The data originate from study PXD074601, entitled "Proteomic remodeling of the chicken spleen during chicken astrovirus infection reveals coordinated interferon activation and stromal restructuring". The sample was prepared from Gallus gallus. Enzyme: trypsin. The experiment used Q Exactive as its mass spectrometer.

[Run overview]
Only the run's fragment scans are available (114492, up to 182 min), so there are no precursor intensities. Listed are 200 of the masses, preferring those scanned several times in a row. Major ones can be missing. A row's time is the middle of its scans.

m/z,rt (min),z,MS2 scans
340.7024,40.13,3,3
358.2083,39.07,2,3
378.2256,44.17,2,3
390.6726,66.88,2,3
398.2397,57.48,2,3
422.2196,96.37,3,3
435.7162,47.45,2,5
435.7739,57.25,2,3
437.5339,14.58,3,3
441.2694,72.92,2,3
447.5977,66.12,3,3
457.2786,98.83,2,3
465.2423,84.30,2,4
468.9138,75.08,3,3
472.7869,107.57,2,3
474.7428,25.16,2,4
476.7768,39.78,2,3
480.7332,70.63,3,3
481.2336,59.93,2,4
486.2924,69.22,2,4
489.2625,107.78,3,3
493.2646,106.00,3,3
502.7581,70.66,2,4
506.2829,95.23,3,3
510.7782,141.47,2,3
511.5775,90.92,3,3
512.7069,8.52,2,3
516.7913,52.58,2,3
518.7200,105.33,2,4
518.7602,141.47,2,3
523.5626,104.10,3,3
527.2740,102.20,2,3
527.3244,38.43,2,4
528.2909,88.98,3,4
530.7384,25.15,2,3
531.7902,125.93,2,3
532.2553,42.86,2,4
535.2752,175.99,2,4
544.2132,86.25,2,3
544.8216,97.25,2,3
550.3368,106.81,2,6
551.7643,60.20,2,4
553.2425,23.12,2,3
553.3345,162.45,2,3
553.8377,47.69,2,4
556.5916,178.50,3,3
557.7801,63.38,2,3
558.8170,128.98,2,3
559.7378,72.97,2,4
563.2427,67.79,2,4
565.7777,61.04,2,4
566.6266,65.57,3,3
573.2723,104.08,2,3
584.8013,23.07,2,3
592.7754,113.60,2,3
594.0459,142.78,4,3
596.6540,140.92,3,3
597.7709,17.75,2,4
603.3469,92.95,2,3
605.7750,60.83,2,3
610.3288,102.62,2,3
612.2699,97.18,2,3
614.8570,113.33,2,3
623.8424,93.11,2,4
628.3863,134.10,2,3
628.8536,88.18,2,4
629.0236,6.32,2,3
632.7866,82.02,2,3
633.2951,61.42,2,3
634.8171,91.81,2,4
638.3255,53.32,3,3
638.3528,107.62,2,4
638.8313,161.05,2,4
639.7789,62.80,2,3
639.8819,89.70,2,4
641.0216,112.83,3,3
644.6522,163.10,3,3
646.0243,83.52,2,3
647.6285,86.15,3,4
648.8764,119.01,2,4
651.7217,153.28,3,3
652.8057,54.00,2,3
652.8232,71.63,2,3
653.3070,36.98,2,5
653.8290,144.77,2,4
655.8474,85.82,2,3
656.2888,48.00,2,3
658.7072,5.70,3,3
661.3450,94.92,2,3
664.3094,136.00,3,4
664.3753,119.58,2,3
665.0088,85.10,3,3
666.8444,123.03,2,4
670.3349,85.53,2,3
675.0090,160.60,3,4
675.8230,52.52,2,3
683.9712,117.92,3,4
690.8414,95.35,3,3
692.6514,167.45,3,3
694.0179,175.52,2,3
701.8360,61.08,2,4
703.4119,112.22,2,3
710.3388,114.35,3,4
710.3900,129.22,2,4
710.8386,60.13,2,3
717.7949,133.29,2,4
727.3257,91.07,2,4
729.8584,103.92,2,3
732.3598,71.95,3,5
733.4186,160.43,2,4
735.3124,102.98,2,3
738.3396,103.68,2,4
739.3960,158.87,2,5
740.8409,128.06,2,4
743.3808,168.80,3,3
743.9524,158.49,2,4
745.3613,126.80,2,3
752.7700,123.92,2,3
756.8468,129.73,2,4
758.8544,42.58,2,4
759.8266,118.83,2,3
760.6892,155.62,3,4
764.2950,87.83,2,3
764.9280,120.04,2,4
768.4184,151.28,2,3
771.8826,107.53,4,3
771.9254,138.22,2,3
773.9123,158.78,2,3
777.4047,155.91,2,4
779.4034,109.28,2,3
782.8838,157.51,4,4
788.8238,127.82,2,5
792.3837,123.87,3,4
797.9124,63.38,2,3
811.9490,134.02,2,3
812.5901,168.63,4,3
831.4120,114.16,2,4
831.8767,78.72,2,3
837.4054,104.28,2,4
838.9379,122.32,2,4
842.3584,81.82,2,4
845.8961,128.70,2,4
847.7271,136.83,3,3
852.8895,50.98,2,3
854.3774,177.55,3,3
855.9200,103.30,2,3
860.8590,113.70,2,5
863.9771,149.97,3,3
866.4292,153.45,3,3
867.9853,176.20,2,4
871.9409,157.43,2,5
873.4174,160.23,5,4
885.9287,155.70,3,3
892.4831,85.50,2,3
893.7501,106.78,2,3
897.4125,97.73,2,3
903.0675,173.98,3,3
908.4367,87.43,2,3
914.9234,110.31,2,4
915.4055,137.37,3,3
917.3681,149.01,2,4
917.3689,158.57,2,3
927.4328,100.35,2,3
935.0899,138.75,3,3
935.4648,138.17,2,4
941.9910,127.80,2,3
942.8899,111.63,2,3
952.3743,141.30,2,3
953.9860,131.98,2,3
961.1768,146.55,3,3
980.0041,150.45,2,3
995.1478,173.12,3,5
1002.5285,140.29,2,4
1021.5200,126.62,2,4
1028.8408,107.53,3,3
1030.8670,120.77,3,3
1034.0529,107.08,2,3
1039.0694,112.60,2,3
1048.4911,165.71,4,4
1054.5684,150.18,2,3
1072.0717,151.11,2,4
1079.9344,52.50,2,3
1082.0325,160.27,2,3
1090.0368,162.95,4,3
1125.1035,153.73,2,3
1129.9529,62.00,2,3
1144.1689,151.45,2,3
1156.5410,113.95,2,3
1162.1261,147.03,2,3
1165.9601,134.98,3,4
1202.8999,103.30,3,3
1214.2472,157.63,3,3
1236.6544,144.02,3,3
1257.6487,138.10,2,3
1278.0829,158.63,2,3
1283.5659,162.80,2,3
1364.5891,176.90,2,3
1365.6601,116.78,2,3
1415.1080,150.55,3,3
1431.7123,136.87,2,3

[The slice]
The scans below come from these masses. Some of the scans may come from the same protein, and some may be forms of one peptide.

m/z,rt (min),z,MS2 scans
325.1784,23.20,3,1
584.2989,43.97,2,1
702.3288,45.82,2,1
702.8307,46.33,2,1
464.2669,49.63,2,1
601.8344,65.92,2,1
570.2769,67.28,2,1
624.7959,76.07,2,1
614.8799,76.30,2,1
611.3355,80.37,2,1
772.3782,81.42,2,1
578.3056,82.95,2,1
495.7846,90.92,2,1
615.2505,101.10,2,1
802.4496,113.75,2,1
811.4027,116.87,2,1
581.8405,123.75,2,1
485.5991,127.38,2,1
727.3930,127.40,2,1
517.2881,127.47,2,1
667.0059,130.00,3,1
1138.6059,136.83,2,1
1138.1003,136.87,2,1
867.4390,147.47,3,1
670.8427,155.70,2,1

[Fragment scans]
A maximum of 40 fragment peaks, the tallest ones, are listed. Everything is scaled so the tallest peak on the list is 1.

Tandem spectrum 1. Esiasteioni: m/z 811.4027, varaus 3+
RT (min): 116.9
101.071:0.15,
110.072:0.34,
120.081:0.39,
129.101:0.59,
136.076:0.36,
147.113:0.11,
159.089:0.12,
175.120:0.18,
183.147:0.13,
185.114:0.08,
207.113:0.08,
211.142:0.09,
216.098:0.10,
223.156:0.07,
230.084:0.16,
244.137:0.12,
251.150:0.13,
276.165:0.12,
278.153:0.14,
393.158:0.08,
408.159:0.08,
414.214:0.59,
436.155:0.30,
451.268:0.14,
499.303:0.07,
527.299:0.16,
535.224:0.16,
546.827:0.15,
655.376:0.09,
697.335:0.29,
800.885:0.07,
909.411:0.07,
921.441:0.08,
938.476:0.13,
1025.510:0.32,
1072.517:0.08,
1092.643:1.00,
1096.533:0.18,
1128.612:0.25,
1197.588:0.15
Fragment annotation: 101.071 -> immonium Q, 120.081 -> immonium F, 136.076 -> immonium Y, 175.120 -> y1, 276.165 -> b2, 451.268 -> y3, 697.335 -> y5, 921.441 -> y7-NH3, 938.476 -> y7, 1025.510 -> y8, 1096.533 -> y9, 1197.588 -> y10
Proposed peptide: FKPLNQSQEYTASQIMDLYR
Confidence in the match: good
Also possible: none found

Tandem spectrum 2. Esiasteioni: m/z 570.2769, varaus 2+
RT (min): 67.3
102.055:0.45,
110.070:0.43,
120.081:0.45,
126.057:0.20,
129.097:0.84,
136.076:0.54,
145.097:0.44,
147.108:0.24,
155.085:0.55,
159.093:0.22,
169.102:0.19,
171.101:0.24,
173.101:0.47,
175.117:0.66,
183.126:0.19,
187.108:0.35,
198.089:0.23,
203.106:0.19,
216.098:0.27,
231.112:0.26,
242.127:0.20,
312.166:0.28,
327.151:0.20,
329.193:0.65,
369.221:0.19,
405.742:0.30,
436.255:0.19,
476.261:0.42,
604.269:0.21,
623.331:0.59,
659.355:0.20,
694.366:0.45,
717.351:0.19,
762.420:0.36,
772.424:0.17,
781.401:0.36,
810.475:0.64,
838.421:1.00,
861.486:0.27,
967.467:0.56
Fragment annotation: 102.055 -> immonium E, 120.081 -> immonium F, 145.097 -> a2, 175.117 -> y1, 198.089 -> int(GSA-H2O), 216.098 -> int(GSA), 312.166 -> y5 2+, 329.193 -> y3, 476.261 -> y4, 623.331 -> y5, 694.366 -> y6, 781.401 -> y7, 838.421 -> y8, 967.467 -> y9
Proposed peptide: ATEGSAFFPGR
Confidence in the match: firm
Also possible: none found

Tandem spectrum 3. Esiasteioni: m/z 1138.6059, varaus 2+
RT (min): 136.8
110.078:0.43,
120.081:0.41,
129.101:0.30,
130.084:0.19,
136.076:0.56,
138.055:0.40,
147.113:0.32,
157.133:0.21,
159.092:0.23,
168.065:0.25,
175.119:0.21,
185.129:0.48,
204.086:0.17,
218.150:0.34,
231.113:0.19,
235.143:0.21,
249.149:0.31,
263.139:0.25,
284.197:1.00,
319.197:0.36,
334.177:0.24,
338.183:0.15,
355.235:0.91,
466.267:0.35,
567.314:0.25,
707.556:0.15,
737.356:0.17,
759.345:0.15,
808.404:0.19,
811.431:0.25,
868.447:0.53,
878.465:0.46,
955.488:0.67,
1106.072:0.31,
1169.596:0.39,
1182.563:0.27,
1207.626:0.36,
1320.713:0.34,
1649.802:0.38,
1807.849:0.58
Fragment annotation: 120.081 -> immonium F, 129.101 -> y1-H2O, 130.084 -> y1-NH3, 147.113 -> y1, 157.133 -> a2, 185.129 -> b2, 218.150 -> y2, 284.197 -> b3, 319.197 -> y3, 355.235 -> b4, 466.267 -> y4, 567.314 -> y5, 811.431 -> y7, 868.447 -> y8, 878.465 -> b9, 955.488 -> y9, 1207.626 -> b12, 1320.713 -> b13, 1649.802 -> y15
Proposed peptide: ALVAIGTHDLDTISGPFTFTAK via the M+1 peak
Confidence in the match: firm
Also possible: none found

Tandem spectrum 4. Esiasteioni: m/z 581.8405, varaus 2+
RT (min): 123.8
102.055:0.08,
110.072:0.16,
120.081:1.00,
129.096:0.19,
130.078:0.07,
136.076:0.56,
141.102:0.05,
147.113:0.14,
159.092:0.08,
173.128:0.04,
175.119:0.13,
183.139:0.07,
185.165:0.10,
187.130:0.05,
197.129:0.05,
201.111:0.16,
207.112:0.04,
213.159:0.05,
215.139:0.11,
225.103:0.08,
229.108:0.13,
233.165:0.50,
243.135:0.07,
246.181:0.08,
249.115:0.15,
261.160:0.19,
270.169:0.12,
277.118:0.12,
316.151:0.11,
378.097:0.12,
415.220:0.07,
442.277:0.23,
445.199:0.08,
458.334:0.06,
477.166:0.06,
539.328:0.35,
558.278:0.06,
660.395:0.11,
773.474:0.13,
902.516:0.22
Fragment annotation: 102.055 -> immonium E, 120.081 -> immonium F, 147.113 -> y1, 233.165 -> a2, 246.181 -> y2, 261.160 -> b2, 316.151 -> int(ISD), 415.220 -> int(SDIV), 458.334 -> y4, 660.395 -> y6, 773.474 -> y7, 902.516 -> y8
Proposed peptide: LFEISDIVVK
Confidence in the match: firm
Also possible: none found

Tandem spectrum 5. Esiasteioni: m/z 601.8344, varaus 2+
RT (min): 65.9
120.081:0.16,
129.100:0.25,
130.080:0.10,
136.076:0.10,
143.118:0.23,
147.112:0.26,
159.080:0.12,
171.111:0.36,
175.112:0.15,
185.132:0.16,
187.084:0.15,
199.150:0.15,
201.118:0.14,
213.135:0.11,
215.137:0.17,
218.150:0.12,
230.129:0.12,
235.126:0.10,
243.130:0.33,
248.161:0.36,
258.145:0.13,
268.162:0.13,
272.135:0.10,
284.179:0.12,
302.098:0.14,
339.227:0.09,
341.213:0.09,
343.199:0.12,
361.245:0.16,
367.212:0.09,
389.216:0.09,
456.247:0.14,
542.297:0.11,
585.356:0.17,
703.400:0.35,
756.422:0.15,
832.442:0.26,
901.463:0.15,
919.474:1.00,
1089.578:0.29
Fragment annotation: 143.118 -> a2, 147.112 -> y1, 171.111 -> b2, 218.150 -> y2, 258.145 -> int(GIS), 343.199 -> y7-H2O 2+, 456.247 -> int(PSSLA), 703.400 -> y7, 832.442 -> y8, 901.463 -> y9-H2O, 919.474 -> y9, 1089.578 -> y11
Proposed peptide: LGISETPSSLAK
Confidence in the match: firm
Also possible: none found

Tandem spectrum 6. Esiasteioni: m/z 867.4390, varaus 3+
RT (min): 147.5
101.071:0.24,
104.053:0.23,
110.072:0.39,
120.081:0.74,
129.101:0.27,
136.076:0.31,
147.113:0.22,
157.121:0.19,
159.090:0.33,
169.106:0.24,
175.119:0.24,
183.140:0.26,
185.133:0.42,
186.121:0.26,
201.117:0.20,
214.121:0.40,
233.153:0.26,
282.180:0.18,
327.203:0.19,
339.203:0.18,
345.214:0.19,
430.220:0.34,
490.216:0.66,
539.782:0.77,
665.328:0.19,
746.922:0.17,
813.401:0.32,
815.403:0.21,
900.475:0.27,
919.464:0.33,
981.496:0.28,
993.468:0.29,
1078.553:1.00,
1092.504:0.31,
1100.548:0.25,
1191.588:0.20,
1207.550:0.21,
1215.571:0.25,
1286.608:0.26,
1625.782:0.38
Fragment annotation: nothing assigned
Proposed peptide: no confident match

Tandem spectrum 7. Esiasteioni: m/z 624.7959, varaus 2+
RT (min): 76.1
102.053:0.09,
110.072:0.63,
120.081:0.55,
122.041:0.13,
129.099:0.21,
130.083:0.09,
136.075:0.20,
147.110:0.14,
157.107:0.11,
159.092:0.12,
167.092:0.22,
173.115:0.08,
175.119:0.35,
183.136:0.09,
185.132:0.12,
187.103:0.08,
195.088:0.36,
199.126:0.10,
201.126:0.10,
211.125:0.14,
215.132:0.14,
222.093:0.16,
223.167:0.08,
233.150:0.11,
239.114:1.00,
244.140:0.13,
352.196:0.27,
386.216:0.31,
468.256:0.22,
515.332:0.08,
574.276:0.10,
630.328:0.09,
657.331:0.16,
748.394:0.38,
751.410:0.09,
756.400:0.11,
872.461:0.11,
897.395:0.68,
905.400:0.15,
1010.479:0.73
Fragment annotation: 102.053 -> immonium E, 110.072 -> immonium H, 136.075 -> immonium Y, 157.107 -> y1-H2O, 175.119 -> y1, 239.114 -> b2, 352.196 -> b3, 574.276 -> y9 2+, 748.394 -> y6, 897.395 -> y7, 1010.479 -> y8
Proposed peptide: THIC(+45.99)PELAYR
Confidence in the match: firm
Also possible: none found
Likely interfering peptide: SGSLC(+45.99)VGVDPNR, charge 2, m/z 625.29; its peaks: 386.216 -> y3, 657.331 -> y6, 756.400 -> y7, 905.400 -> y8

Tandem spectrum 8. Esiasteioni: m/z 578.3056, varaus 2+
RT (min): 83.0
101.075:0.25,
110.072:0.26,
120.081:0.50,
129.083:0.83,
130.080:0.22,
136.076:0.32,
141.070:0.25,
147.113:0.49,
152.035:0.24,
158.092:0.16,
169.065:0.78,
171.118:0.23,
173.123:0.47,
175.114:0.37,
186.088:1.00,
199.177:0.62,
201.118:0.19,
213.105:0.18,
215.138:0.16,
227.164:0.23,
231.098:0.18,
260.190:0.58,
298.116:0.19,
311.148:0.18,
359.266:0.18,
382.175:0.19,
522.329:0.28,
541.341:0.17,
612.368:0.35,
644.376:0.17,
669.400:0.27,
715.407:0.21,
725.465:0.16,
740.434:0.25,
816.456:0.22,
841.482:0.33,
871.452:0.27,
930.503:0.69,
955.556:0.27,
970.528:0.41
Fragment annotation: 120.081 -> immonium F, 136.076 -> immonium Y, 147.113 -> y1, 158.092 -> a2, 186.088 -> b2, 359.266 -> y3, 382.175 -> int(AFY), 522.329 -> y4, 669.400 -> y5, 740.434 -> y6, 841.482 -> y7, 970.528 -> y8
Proposed peptide: GQETAFYVLK
Confidence in the match: firm
Also possible: none found

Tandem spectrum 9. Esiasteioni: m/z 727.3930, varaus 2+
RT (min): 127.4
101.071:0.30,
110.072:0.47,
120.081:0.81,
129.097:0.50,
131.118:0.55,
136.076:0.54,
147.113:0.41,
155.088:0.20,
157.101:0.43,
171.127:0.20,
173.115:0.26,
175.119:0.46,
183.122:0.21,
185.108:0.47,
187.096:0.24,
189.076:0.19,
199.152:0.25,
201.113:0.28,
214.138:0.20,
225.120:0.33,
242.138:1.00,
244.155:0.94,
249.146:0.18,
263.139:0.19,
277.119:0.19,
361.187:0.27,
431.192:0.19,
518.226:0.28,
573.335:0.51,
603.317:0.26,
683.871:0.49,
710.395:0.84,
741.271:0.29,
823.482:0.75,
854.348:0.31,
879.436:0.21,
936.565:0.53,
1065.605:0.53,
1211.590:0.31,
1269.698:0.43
Fragment annotation: 110.072 -> immonium H, 120.081 -> immonium F, 175.119 -> y1, 431.192 -> int(PGFE), 518.226 -> b5, 573.335 -> y5, 683.871 -> y12 2+, 710.395 -> y6, 823.482 -> y7, 936.565 -> y8, 1065.605 -> y9, 1269.698 -> y11
Proposed peptide: SPGFEIIHGLLDR
Confidence in the match: firm
Also possible: none found

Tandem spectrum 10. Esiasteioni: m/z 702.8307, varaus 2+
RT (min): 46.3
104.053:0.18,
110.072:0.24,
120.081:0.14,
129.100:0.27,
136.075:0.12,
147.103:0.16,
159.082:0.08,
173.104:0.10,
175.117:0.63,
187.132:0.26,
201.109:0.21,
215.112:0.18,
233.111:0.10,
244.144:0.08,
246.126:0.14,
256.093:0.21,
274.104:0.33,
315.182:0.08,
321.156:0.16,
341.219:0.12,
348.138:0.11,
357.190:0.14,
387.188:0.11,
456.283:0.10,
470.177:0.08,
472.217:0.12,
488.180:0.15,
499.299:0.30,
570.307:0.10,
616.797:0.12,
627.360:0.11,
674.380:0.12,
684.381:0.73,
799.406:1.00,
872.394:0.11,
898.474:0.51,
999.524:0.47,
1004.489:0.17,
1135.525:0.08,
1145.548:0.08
Fragment annotation: 104.053 -> immonium M, 175.117 -> y1, 256.093 -> b3-H2O, 274.104 -> b3, 488.180 -> b5-H2O, 499.299 -> y4, 627.360 -> y6, 684.381 -> y7, 799.406 -> y8, 898.474 -> y9, 999.524 -> y10
Proposed peptide: DGTMTVDGGAPVQR via the M+1 peak
Confidence in the match: firm
Also possible: none found

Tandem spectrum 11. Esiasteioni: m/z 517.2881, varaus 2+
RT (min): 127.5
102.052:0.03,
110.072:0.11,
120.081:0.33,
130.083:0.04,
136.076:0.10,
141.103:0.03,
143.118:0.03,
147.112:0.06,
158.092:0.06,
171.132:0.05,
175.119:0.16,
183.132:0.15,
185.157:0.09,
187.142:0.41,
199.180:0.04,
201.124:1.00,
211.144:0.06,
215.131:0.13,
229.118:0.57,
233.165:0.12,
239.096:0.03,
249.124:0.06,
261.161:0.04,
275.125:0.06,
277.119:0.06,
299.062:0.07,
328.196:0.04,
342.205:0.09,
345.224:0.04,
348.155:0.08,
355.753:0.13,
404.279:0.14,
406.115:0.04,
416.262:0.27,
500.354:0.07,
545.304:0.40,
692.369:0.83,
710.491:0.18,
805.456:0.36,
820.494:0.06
Fragment annotation: 120.081 -> immonium F, 158.092 -> y1-NH3, 175.119 -> y1, 201.124 -> a2, 229.118 -> b2, 233.165 -> int(LF-CO), 249.124 -> int(FE-CO), 261.161 -> int(LF), 277.119 -> int(FE), 328.196 -> y3-NH3, 342.205 -> b3, 345.224 -> y3, 348.155 -> int(FEA), 416.262 -> y4, 545.304 -> y5, 692.369 -> y6, 805.456 -> y7
Proposed peptide: DLLFEALGR
Confidence in the match: firm
Also possible: none found

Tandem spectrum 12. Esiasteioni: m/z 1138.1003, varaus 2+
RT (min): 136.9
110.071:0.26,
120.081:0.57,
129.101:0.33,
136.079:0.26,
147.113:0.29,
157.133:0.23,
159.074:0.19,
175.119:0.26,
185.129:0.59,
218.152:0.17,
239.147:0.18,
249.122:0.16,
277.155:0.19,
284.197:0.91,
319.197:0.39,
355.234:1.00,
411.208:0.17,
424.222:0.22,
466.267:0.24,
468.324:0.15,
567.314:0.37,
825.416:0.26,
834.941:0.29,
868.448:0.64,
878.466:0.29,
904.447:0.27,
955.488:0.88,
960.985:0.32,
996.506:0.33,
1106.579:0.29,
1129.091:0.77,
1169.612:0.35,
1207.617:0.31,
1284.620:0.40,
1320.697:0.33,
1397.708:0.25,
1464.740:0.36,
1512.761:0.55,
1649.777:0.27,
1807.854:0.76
Fragment annotation: 110.071 -> immonium H, 120.081 -> immonium F, 129.101 -> y1-H2O, 147.113 -> y1, 157.133 -> a2, 185.129 -> b2, 218.152 -> y2, 249.122 -> int(FT), 284.197 -> b3, 319.197 -> y3, 355.234 -> b4, 466.267 -> y4, 468.324 -> b5, 567.314 -> y5, 825.416 -> y15 2+, 868.448 -> y8, 878.466 -> b9, 904.447 -> y17 2+, 955.488 -> y9, 960.985 -> y18 2+, 996.506 -> y19 2+, 1106.579 -> b11, 1129.091 -> precursor-H2O 2+, 1169.612 -> y11, 1207.617 -> b12, 1320.697 -> b13, 1397.708 -> y13, 1512.761 -> y14, 1807.854 -> y17
Proposed peptide: ALVAIGTHDLDTISGPFTFTAK
Confidence in the match: firm
Also possible: none found

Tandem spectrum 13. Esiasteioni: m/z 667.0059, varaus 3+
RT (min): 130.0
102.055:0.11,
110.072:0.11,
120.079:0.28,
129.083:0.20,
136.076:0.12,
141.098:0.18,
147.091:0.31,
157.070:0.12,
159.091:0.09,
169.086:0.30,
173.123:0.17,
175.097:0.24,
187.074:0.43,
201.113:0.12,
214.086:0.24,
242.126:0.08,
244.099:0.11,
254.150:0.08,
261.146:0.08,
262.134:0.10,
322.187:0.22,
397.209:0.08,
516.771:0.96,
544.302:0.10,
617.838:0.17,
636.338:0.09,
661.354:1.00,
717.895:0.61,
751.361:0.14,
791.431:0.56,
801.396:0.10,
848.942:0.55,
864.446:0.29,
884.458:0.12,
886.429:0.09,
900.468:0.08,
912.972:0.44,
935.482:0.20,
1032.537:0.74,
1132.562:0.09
Fragment annotation: 102.055 -> immonium E, 120.079 -> immonium F, 322.187 -> y2, 544.302 -> y10 2+, 617.838 -> y11 2+, 661.354 -> y12 2+, 717.895 -> y13 2+, 791.431 -> y14 2+, 801.396 -> y7-NH3, 848.942 -> y15 2+, 884.458 -> y16 2+, 900.468 -> y8-NH3, 912.972 -> y17 2+
Proposed peptide: SSGADFISFGLVGGRPEFR
Confidence in the match: firm
Also possible: none found
Likely interfering peptide: EGIPALDNFLDK, charge 2, m/z 666.35; its peaks: 397.209 -> b4, 636.338 -> y5, 751.361 -> y6, 864.446 -> y7, 935.482 -> y8, 1032.537 -> y9

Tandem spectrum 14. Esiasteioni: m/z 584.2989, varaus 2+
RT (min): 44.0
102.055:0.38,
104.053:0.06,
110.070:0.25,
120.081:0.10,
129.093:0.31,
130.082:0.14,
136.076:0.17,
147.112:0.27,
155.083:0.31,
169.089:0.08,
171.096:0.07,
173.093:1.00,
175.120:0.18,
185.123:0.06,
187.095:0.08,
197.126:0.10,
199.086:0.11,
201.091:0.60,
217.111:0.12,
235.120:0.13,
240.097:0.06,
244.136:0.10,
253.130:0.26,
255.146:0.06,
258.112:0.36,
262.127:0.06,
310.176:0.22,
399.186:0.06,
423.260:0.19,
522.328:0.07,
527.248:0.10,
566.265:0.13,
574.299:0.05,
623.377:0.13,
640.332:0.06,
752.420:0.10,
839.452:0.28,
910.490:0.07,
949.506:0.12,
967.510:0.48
Fragment annotation: 102.055 -> immonium E, 136.076 -> immonium Y, 147.112 -> y1, 173.093 -> a2, 240.097 -> b3-H2O, 258.112 -> b3, 310.176 -> y2, 423.260 -> y3, 522.328 -> y4, 623.377 -> y5, 752.420 -> y6, 839.452 -> y7, 910.490 -> y8, 949.506 -> y9-H2O, 967.510 -> y9
Proposed peptide: AEGASETVLYK
Confidence in the match: firm
Also possible: none found

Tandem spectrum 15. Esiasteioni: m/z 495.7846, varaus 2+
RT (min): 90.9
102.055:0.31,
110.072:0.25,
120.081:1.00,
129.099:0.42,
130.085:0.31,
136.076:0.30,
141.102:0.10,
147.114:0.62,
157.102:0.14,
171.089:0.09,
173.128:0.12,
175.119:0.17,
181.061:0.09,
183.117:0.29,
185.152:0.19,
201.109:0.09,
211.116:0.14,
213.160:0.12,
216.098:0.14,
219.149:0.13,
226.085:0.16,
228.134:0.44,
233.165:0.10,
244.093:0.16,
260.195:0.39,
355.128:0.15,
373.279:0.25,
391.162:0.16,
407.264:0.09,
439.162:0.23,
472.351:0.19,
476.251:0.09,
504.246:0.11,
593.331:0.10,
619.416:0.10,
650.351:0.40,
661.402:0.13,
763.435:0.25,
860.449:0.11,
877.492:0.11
Fragment annotation: 102.055 -> immonium E, 120.081 -> immonium F, 130.085 -> y1-NH3, 147.114 -> y1, 228.134 -> b2, 244.093 -> int(GGE), 260.195 -> y2, 391.162 -> int(GGEF), 407.264 -> y3, 593.331 -> y5, 650.351 -> y6, 763.435 -> y7, 860.449 -> y8-NH3, 877.492 -> y8
Proposed peptide: LNLGGEFIK
Confidence in the match: firm
Also possible: none found

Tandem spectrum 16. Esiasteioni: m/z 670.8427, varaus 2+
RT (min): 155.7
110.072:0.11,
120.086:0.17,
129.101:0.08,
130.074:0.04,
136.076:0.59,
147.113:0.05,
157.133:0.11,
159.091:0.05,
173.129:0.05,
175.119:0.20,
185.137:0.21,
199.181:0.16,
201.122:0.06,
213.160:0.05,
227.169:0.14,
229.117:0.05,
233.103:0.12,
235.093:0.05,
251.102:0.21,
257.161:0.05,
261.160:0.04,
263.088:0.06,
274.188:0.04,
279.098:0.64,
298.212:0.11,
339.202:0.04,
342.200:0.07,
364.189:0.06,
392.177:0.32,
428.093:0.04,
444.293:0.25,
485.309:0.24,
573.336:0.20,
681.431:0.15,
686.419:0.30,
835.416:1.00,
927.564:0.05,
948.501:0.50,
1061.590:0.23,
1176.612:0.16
Fragment annotation: 136.076 -> immonium Y, 175.119 -> y1, 201.122 -> int(DL-CO), 213.160 -> int(LV), 229.117 -> int(DL), 235.093 -> int(LC(+45.99)-CO), 251.102 -> a2, 257.161 -> y2-NH3, 263.088 -> int(LC(+45.99)), 274.188 -> y2, 279.098 -> b2, 342.200 -> int(DLL), 364.189 -> a3, 444.293 -> y4, 573.336 -> y5, 686.419 -> y6, 835.416 -> y7, 948.501 -> y8, 1061.590 -> y9, 1176.612 -> y10
Proposed peptide: YDLLC(+45.99)LEGLVR via the M+1 peak
Confidence in the match: firm
Also possible: none found

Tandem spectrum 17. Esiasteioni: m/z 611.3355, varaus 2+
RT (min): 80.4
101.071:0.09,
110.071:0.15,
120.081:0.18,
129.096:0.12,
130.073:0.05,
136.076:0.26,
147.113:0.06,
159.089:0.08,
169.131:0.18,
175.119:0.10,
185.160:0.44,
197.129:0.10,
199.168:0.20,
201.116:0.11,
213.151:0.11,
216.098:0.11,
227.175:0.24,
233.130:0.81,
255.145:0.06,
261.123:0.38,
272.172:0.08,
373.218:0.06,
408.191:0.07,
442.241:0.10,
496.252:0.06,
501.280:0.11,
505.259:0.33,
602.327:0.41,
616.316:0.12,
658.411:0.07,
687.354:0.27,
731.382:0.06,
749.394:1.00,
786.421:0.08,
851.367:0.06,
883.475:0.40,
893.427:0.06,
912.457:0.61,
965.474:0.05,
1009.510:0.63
Fragment annotation: 101.071 -> immonium Q, 120.081 -> immonium F, 136.076 -> immonium Y, 175.119 -> y1, 197.129 -> int(VP), 233.130 -> int(PY-CO), 255.145 -> y2-NH3, 261.123 -> int(PY), 272.172 -> y2, 373.218 -> y3, 408.191 -> int(PYF), 496.252 -> y8-H2O 2+, 501.280 -> y4, 505.259 -> y8 2+, 602.327 -> y5, 731.382 -> y6-H2O, 749.394 -> y6, 912.457 -> y7, 1009.510 -> y8
Proposed peptide: LVPYFTQTPR
Confidence in the match: firm
Also possible: none found

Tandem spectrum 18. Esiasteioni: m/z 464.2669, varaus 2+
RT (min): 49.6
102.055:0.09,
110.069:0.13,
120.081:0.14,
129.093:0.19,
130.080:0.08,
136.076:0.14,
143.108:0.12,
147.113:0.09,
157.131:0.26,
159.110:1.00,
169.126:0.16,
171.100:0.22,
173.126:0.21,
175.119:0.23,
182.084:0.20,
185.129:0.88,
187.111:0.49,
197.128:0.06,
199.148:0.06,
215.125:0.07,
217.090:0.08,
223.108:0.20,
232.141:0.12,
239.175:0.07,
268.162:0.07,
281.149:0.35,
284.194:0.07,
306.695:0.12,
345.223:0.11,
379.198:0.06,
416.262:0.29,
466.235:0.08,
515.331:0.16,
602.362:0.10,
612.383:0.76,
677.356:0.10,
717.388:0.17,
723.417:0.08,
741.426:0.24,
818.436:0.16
Fragment annotation: 102.055 -> immonium E, 159.110 -> a2, 175.119 -> y1, 185.129 -> int(AL), 197.128 -> int(PV), 232.141 -> y2, 306.695 -> y6 2+, 345.223 -> y3, 416.262 -> y4, 515.331 -> y5, 612.383 -> y6, 723.417 -> y7-H2O, 741.426 -> y7
Proposed peptide: SVEPVALGR
Confidence in the match: firm
Also possible: none found

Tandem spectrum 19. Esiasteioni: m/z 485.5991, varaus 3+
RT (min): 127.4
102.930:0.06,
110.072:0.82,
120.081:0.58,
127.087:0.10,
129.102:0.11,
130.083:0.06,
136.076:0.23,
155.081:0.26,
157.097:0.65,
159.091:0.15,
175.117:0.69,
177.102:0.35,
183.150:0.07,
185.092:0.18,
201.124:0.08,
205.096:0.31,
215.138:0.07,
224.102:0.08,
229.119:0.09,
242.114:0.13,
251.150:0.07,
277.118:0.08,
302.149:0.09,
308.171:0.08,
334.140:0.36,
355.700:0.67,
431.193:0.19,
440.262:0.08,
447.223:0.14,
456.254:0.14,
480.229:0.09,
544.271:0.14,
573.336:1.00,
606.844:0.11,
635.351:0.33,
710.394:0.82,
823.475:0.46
Fragment annotation: 110.072 -> immonium H, 120.081 -> immonium F, 127.087 -> int(PG-CO), 155.081 -> int(PG), 157.097 -> a2, 175.117 -> y1, 177.102 -> int(GF-CO), 185.092 -> b2, 201.124 -> int(LD-CO), 205.096 -> int(GF), 224.102 -> b3-H2O, 229.119 -> int(LD), 242.114 -> b3, 251.150 -> int(IH), 277.118 -> int(FE), 302.149 -> int(PGF), 308.171 -> int(IHG), 334.140 -> int(GFE), 355.700 -> y6 2+, 431.193 -> int(PGFE), 447.223 -> int(GFEI), 456.254 -> y12 3+, 573.336 -> y5, 606.844 -> y10 2+, 635.351 -> y11 2+, 710.394 -> y6, 823.475 -> y7
Proposed peptide: SPGFEIIHGLLDR via the M+1 peak
Confidence in the match: firm
Also possible: none found

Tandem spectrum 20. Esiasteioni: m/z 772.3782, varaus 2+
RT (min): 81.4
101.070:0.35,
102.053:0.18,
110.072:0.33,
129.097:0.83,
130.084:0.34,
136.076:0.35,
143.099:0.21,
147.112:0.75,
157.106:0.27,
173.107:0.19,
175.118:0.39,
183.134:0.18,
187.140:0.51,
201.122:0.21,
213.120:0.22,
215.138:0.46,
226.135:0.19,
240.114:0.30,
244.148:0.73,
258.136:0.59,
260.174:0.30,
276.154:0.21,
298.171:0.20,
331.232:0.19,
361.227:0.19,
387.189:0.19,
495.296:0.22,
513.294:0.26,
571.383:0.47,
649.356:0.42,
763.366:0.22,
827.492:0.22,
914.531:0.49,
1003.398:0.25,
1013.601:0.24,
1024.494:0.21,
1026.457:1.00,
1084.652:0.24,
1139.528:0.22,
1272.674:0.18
Fragment annotation: 101.070 -> immonium Q, 102.053 -> a1, 130.084 -> y1-NH3, 136.076 -> immonium Y, 147.112 -> y1, 276.154 -> y2, 387.189 -> y3-NH3, 763.366 -> precursor-NH3 2+, 1026.457 -> b8, 1139.528 -> b9
Proposed peptide: ERYDSFIDLQEK via the M+1 peak
Confidence in the match: tentative
Also possible: none found

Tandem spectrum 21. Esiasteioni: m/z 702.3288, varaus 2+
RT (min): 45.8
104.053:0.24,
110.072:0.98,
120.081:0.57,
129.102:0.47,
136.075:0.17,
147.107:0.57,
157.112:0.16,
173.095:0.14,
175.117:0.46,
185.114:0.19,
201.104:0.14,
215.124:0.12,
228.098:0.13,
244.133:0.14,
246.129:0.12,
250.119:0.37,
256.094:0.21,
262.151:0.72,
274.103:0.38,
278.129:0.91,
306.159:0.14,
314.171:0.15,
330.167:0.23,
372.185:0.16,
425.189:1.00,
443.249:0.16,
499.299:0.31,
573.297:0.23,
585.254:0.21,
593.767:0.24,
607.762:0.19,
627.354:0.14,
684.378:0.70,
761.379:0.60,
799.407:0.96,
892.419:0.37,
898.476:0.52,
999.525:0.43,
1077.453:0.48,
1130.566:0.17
Fragment annotation: 104.053 -> immonium M, 175.117 -> y1, 256.094 -> b3-H2O, 274.103 -> b3, 499.299 -> y4, 627.354 -> y6, 684.378 -> y7, 799.407 -> y8, 898.476 -> y9, 999.525 -> y10, 1130.566 -> y11
Proposed peptide: DGTMTVDGGAPVQR
Confidence in the match: good
Also possible: none found

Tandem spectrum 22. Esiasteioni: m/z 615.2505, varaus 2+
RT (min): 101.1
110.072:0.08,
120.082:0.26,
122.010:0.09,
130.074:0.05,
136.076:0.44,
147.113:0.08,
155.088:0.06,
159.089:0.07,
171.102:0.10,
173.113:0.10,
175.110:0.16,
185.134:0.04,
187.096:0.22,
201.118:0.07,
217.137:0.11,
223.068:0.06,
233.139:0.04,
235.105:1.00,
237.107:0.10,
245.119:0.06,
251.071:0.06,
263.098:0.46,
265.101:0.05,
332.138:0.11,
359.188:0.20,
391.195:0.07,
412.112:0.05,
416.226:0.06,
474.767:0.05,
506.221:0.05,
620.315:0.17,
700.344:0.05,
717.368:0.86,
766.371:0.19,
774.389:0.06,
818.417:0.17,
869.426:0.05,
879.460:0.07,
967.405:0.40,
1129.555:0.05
Fragment annotation: 120.082 -> immonium F, 122.010 -> a1, 359.188 -> y7 2+, 416.226 -> y4, 620.315 -> y6, 700.344 -> y7-NH3, 717.368 -> y7, 818.417 -> y8, 967.405 -> y9
Proposed peptide: C(+45.99)LC(+45.99)TPGFSGPR
Confidence in the match: firm
Also possible: none found

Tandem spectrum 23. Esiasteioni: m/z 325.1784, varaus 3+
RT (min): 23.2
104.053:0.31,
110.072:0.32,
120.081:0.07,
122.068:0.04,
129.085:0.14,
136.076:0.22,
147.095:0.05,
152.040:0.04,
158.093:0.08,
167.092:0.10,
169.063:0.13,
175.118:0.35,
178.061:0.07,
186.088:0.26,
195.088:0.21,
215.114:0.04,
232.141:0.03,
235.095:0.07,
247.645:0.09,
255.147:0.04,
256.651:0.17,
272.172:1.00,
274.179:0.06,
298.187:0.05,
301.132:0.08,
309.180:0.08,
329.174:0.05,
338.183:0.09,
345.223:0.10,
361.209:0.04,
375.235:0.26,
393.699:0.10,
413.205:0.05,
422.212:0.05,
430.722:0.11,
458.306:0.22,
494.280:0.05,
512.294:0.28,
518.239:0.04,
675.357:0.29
Fragment annotation: 110.072 -> immonium H, 129.085 -> y2-NH3 2+, 136.076 -> immonium Y, 158.093 -> y1-NH3, 175.118 -> y1, 186.088 -> int(GQ), 247.645 -> y4-H2O 2+, 256.651 -> y4 2+, 329.174 -> y5-H2O 2+, 338.183 -> y5 2+, 375.235 -> y3, 393.699 -> y6-NH3 2+, 422.212 -> y7-NH3 2+, 430.722 -> y7 2+, 494.280 -> y4-H2O, 512.294 -> y4, 675.357 -> y5
Proposed peptide: LGQYHTVR
Confidence in the match: good
Also possible: none found

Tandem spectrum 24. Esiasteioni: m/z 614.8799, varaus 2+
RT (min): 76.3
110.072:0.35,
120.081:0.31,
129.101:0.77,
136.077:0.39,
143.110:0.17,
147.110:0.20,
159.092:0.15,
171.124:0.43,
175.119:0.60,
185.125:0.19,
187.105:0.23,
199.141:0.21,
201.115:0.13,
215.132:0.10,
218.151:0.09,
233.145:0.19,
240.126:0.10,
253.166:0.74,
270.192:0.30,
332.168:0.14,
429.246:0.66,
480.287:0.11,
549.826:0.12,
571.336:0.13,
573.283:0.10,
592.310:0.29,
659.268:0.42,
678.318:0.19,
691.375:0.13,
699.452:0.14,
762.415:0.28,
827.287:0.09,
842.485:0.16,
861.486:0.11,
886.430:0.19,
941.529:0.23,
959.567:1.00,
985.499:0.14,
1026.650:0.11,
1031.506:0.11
Fragment annotation: 136.077 -> immonium Y, 175.119 -> y1, 253.166 -> b2-NH3, 270.192 -> b2, 480.287 -> y9 2+, 549.826 -> y10-NH3 2+, 699.452 -> y7, 842.485 -> b8, 959.567 -> y9
Proposed peptide: IRPYAVAAVLR
Confidence in the match: good
Also possible: none found

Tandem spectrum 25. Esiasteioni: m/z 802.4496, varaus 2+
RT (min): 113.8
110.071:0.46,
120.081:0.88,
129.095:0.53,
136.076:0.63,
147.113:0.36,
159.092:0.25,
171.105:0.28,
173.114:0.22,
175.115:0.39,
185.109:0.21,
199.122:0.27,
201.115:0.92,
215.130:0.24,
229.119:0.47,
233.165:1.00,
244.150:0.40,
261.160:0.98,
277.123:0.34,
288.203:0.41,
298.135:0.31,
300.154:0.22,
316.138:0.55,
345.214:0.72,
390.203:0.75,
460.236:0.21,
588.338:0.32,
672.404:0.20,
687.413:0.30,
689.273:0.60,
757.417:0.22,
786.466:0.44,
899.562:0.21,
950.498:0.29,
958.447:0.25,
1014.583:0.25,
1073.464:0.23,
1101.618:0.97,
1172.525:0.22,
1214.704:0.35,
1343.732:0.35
Relative to scan 4, the neutral mass is about 441.22 Da heavier. The peaks in common include scan 4's b2 and y1. Moved by the same mass: that scan's y2 to 687.413 (y6 here), y4 to 899.562 (y8 here), y6 to 1101.618 (y10 here), y7 to 1214.704 (y11 here), y8 to 1343.732 (y12 here).
Fragment annotation: 120.081 -> immonium F, 147.113 -> y1, 229.119 -> int(DI), 233.165 -> a2, 261.160 -> b2, 345.214 -> y3, 390.203 -> b3, 460.236 -> y4, 588.338 -> y5, 687.413 -> y6, 786.466 -> y7, 899.562 -> y8, 1014.583 -> y9, 1101.618 -> y10, 1214.704 -> y11, 1343.732 -> y12
Proposed peptide: LFEISDIVVKDPTK
Confidence in the match: firm
Also possible: none found

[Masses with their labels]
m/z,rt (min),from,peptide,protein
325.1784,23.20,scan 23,LGQYHTVR,HSPG2
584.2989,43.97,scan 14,AEGASETVLYK,FARSB
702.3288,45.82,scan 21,DGTMTVDGGAPVQR,HSPG2
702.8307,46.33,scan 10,DGTMTVDGGAPVQR via the M+1 peak,HSPG2
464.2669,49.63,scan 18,SVEPVALGR,HSPG2
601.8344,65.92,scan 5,LGISETPSSLAK,FARSB
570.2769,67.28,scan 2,ATEGSAFFPGR,FARSB
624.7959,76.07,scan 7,THIC(+45.99)PELAYR,FARSB
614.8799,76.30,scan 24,IRPYAVAAVLR,FARSB
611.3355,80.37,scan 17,LVPYFTQTPR,HSPG2
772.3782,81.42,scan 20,ERYDSFIDLQEK via the M+1 peak (uncertain),"FARSB, if the peptide is right"
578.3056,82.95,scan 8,GQETAFYVLK,HSPG2
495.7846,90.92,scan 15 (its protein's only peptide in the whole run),LNLGGEFIK,YIPF4 (rests on one peptide)
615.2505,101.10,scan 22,C(+45.99)LC(+45.99)TPGFSGPR,HSPG2
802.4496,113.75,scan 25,LFEISDIVVKDPTK,FARSB
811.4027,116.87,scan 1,FKPLNQSQEYTASQIMDLYR,FARSB
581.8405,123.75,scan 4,LFEISDIVVK,FARSB
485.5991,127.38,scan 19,SPGFEIIHGLLDR via the M+1 peak,FARSB
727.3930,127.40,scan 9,SPGFEIIHGLLDR,FARSB
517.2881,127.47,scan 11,DLLFEALGR,FARSB
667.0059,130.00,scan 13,SSGADFISFGLVGGRPEFR,HSPG2
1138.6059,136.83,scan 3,ALVAIGTHDLDTISGPFTFTAK via the M+1 peak,FARSB
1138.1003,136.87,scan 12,ALVAIGTHDLDTISGPFTFTAK,FARSB
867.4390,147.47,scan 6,no label,-
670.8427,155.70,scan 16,YDLLC(+45.99)LEGLVR via the M+1 peak,FARSB

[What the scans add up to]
- Scans 1, 2, 3, 4, 5, 7, 9, 11, 12, 14, 16, 19, 24 and 25: 12 peptides of Phenylalanine--tRNA ligase beta subunit (FARSB, Q5ZJ61). These scans cover residues 9-17, 54-64, 72-82, 118-128, 156-177, 184-203, 297-306, 319-330, 475-488, 506-518 and 537-547 of its 589 residues. Scan 20 may belong here too.
- Scans 8, 10, 13, 17, 18, 21, 22 and 23: 7 peptides of Basement membrane-specific heparan sulfate proteoglycan core protein (HSPG2, A0A8V0Z3S9). These scans cover residues 3442-3451, 3456-3465, 3503-3521, 3539-3546, 3789-3797, 3809-3822 and 3912-3922 of its 4167 residues.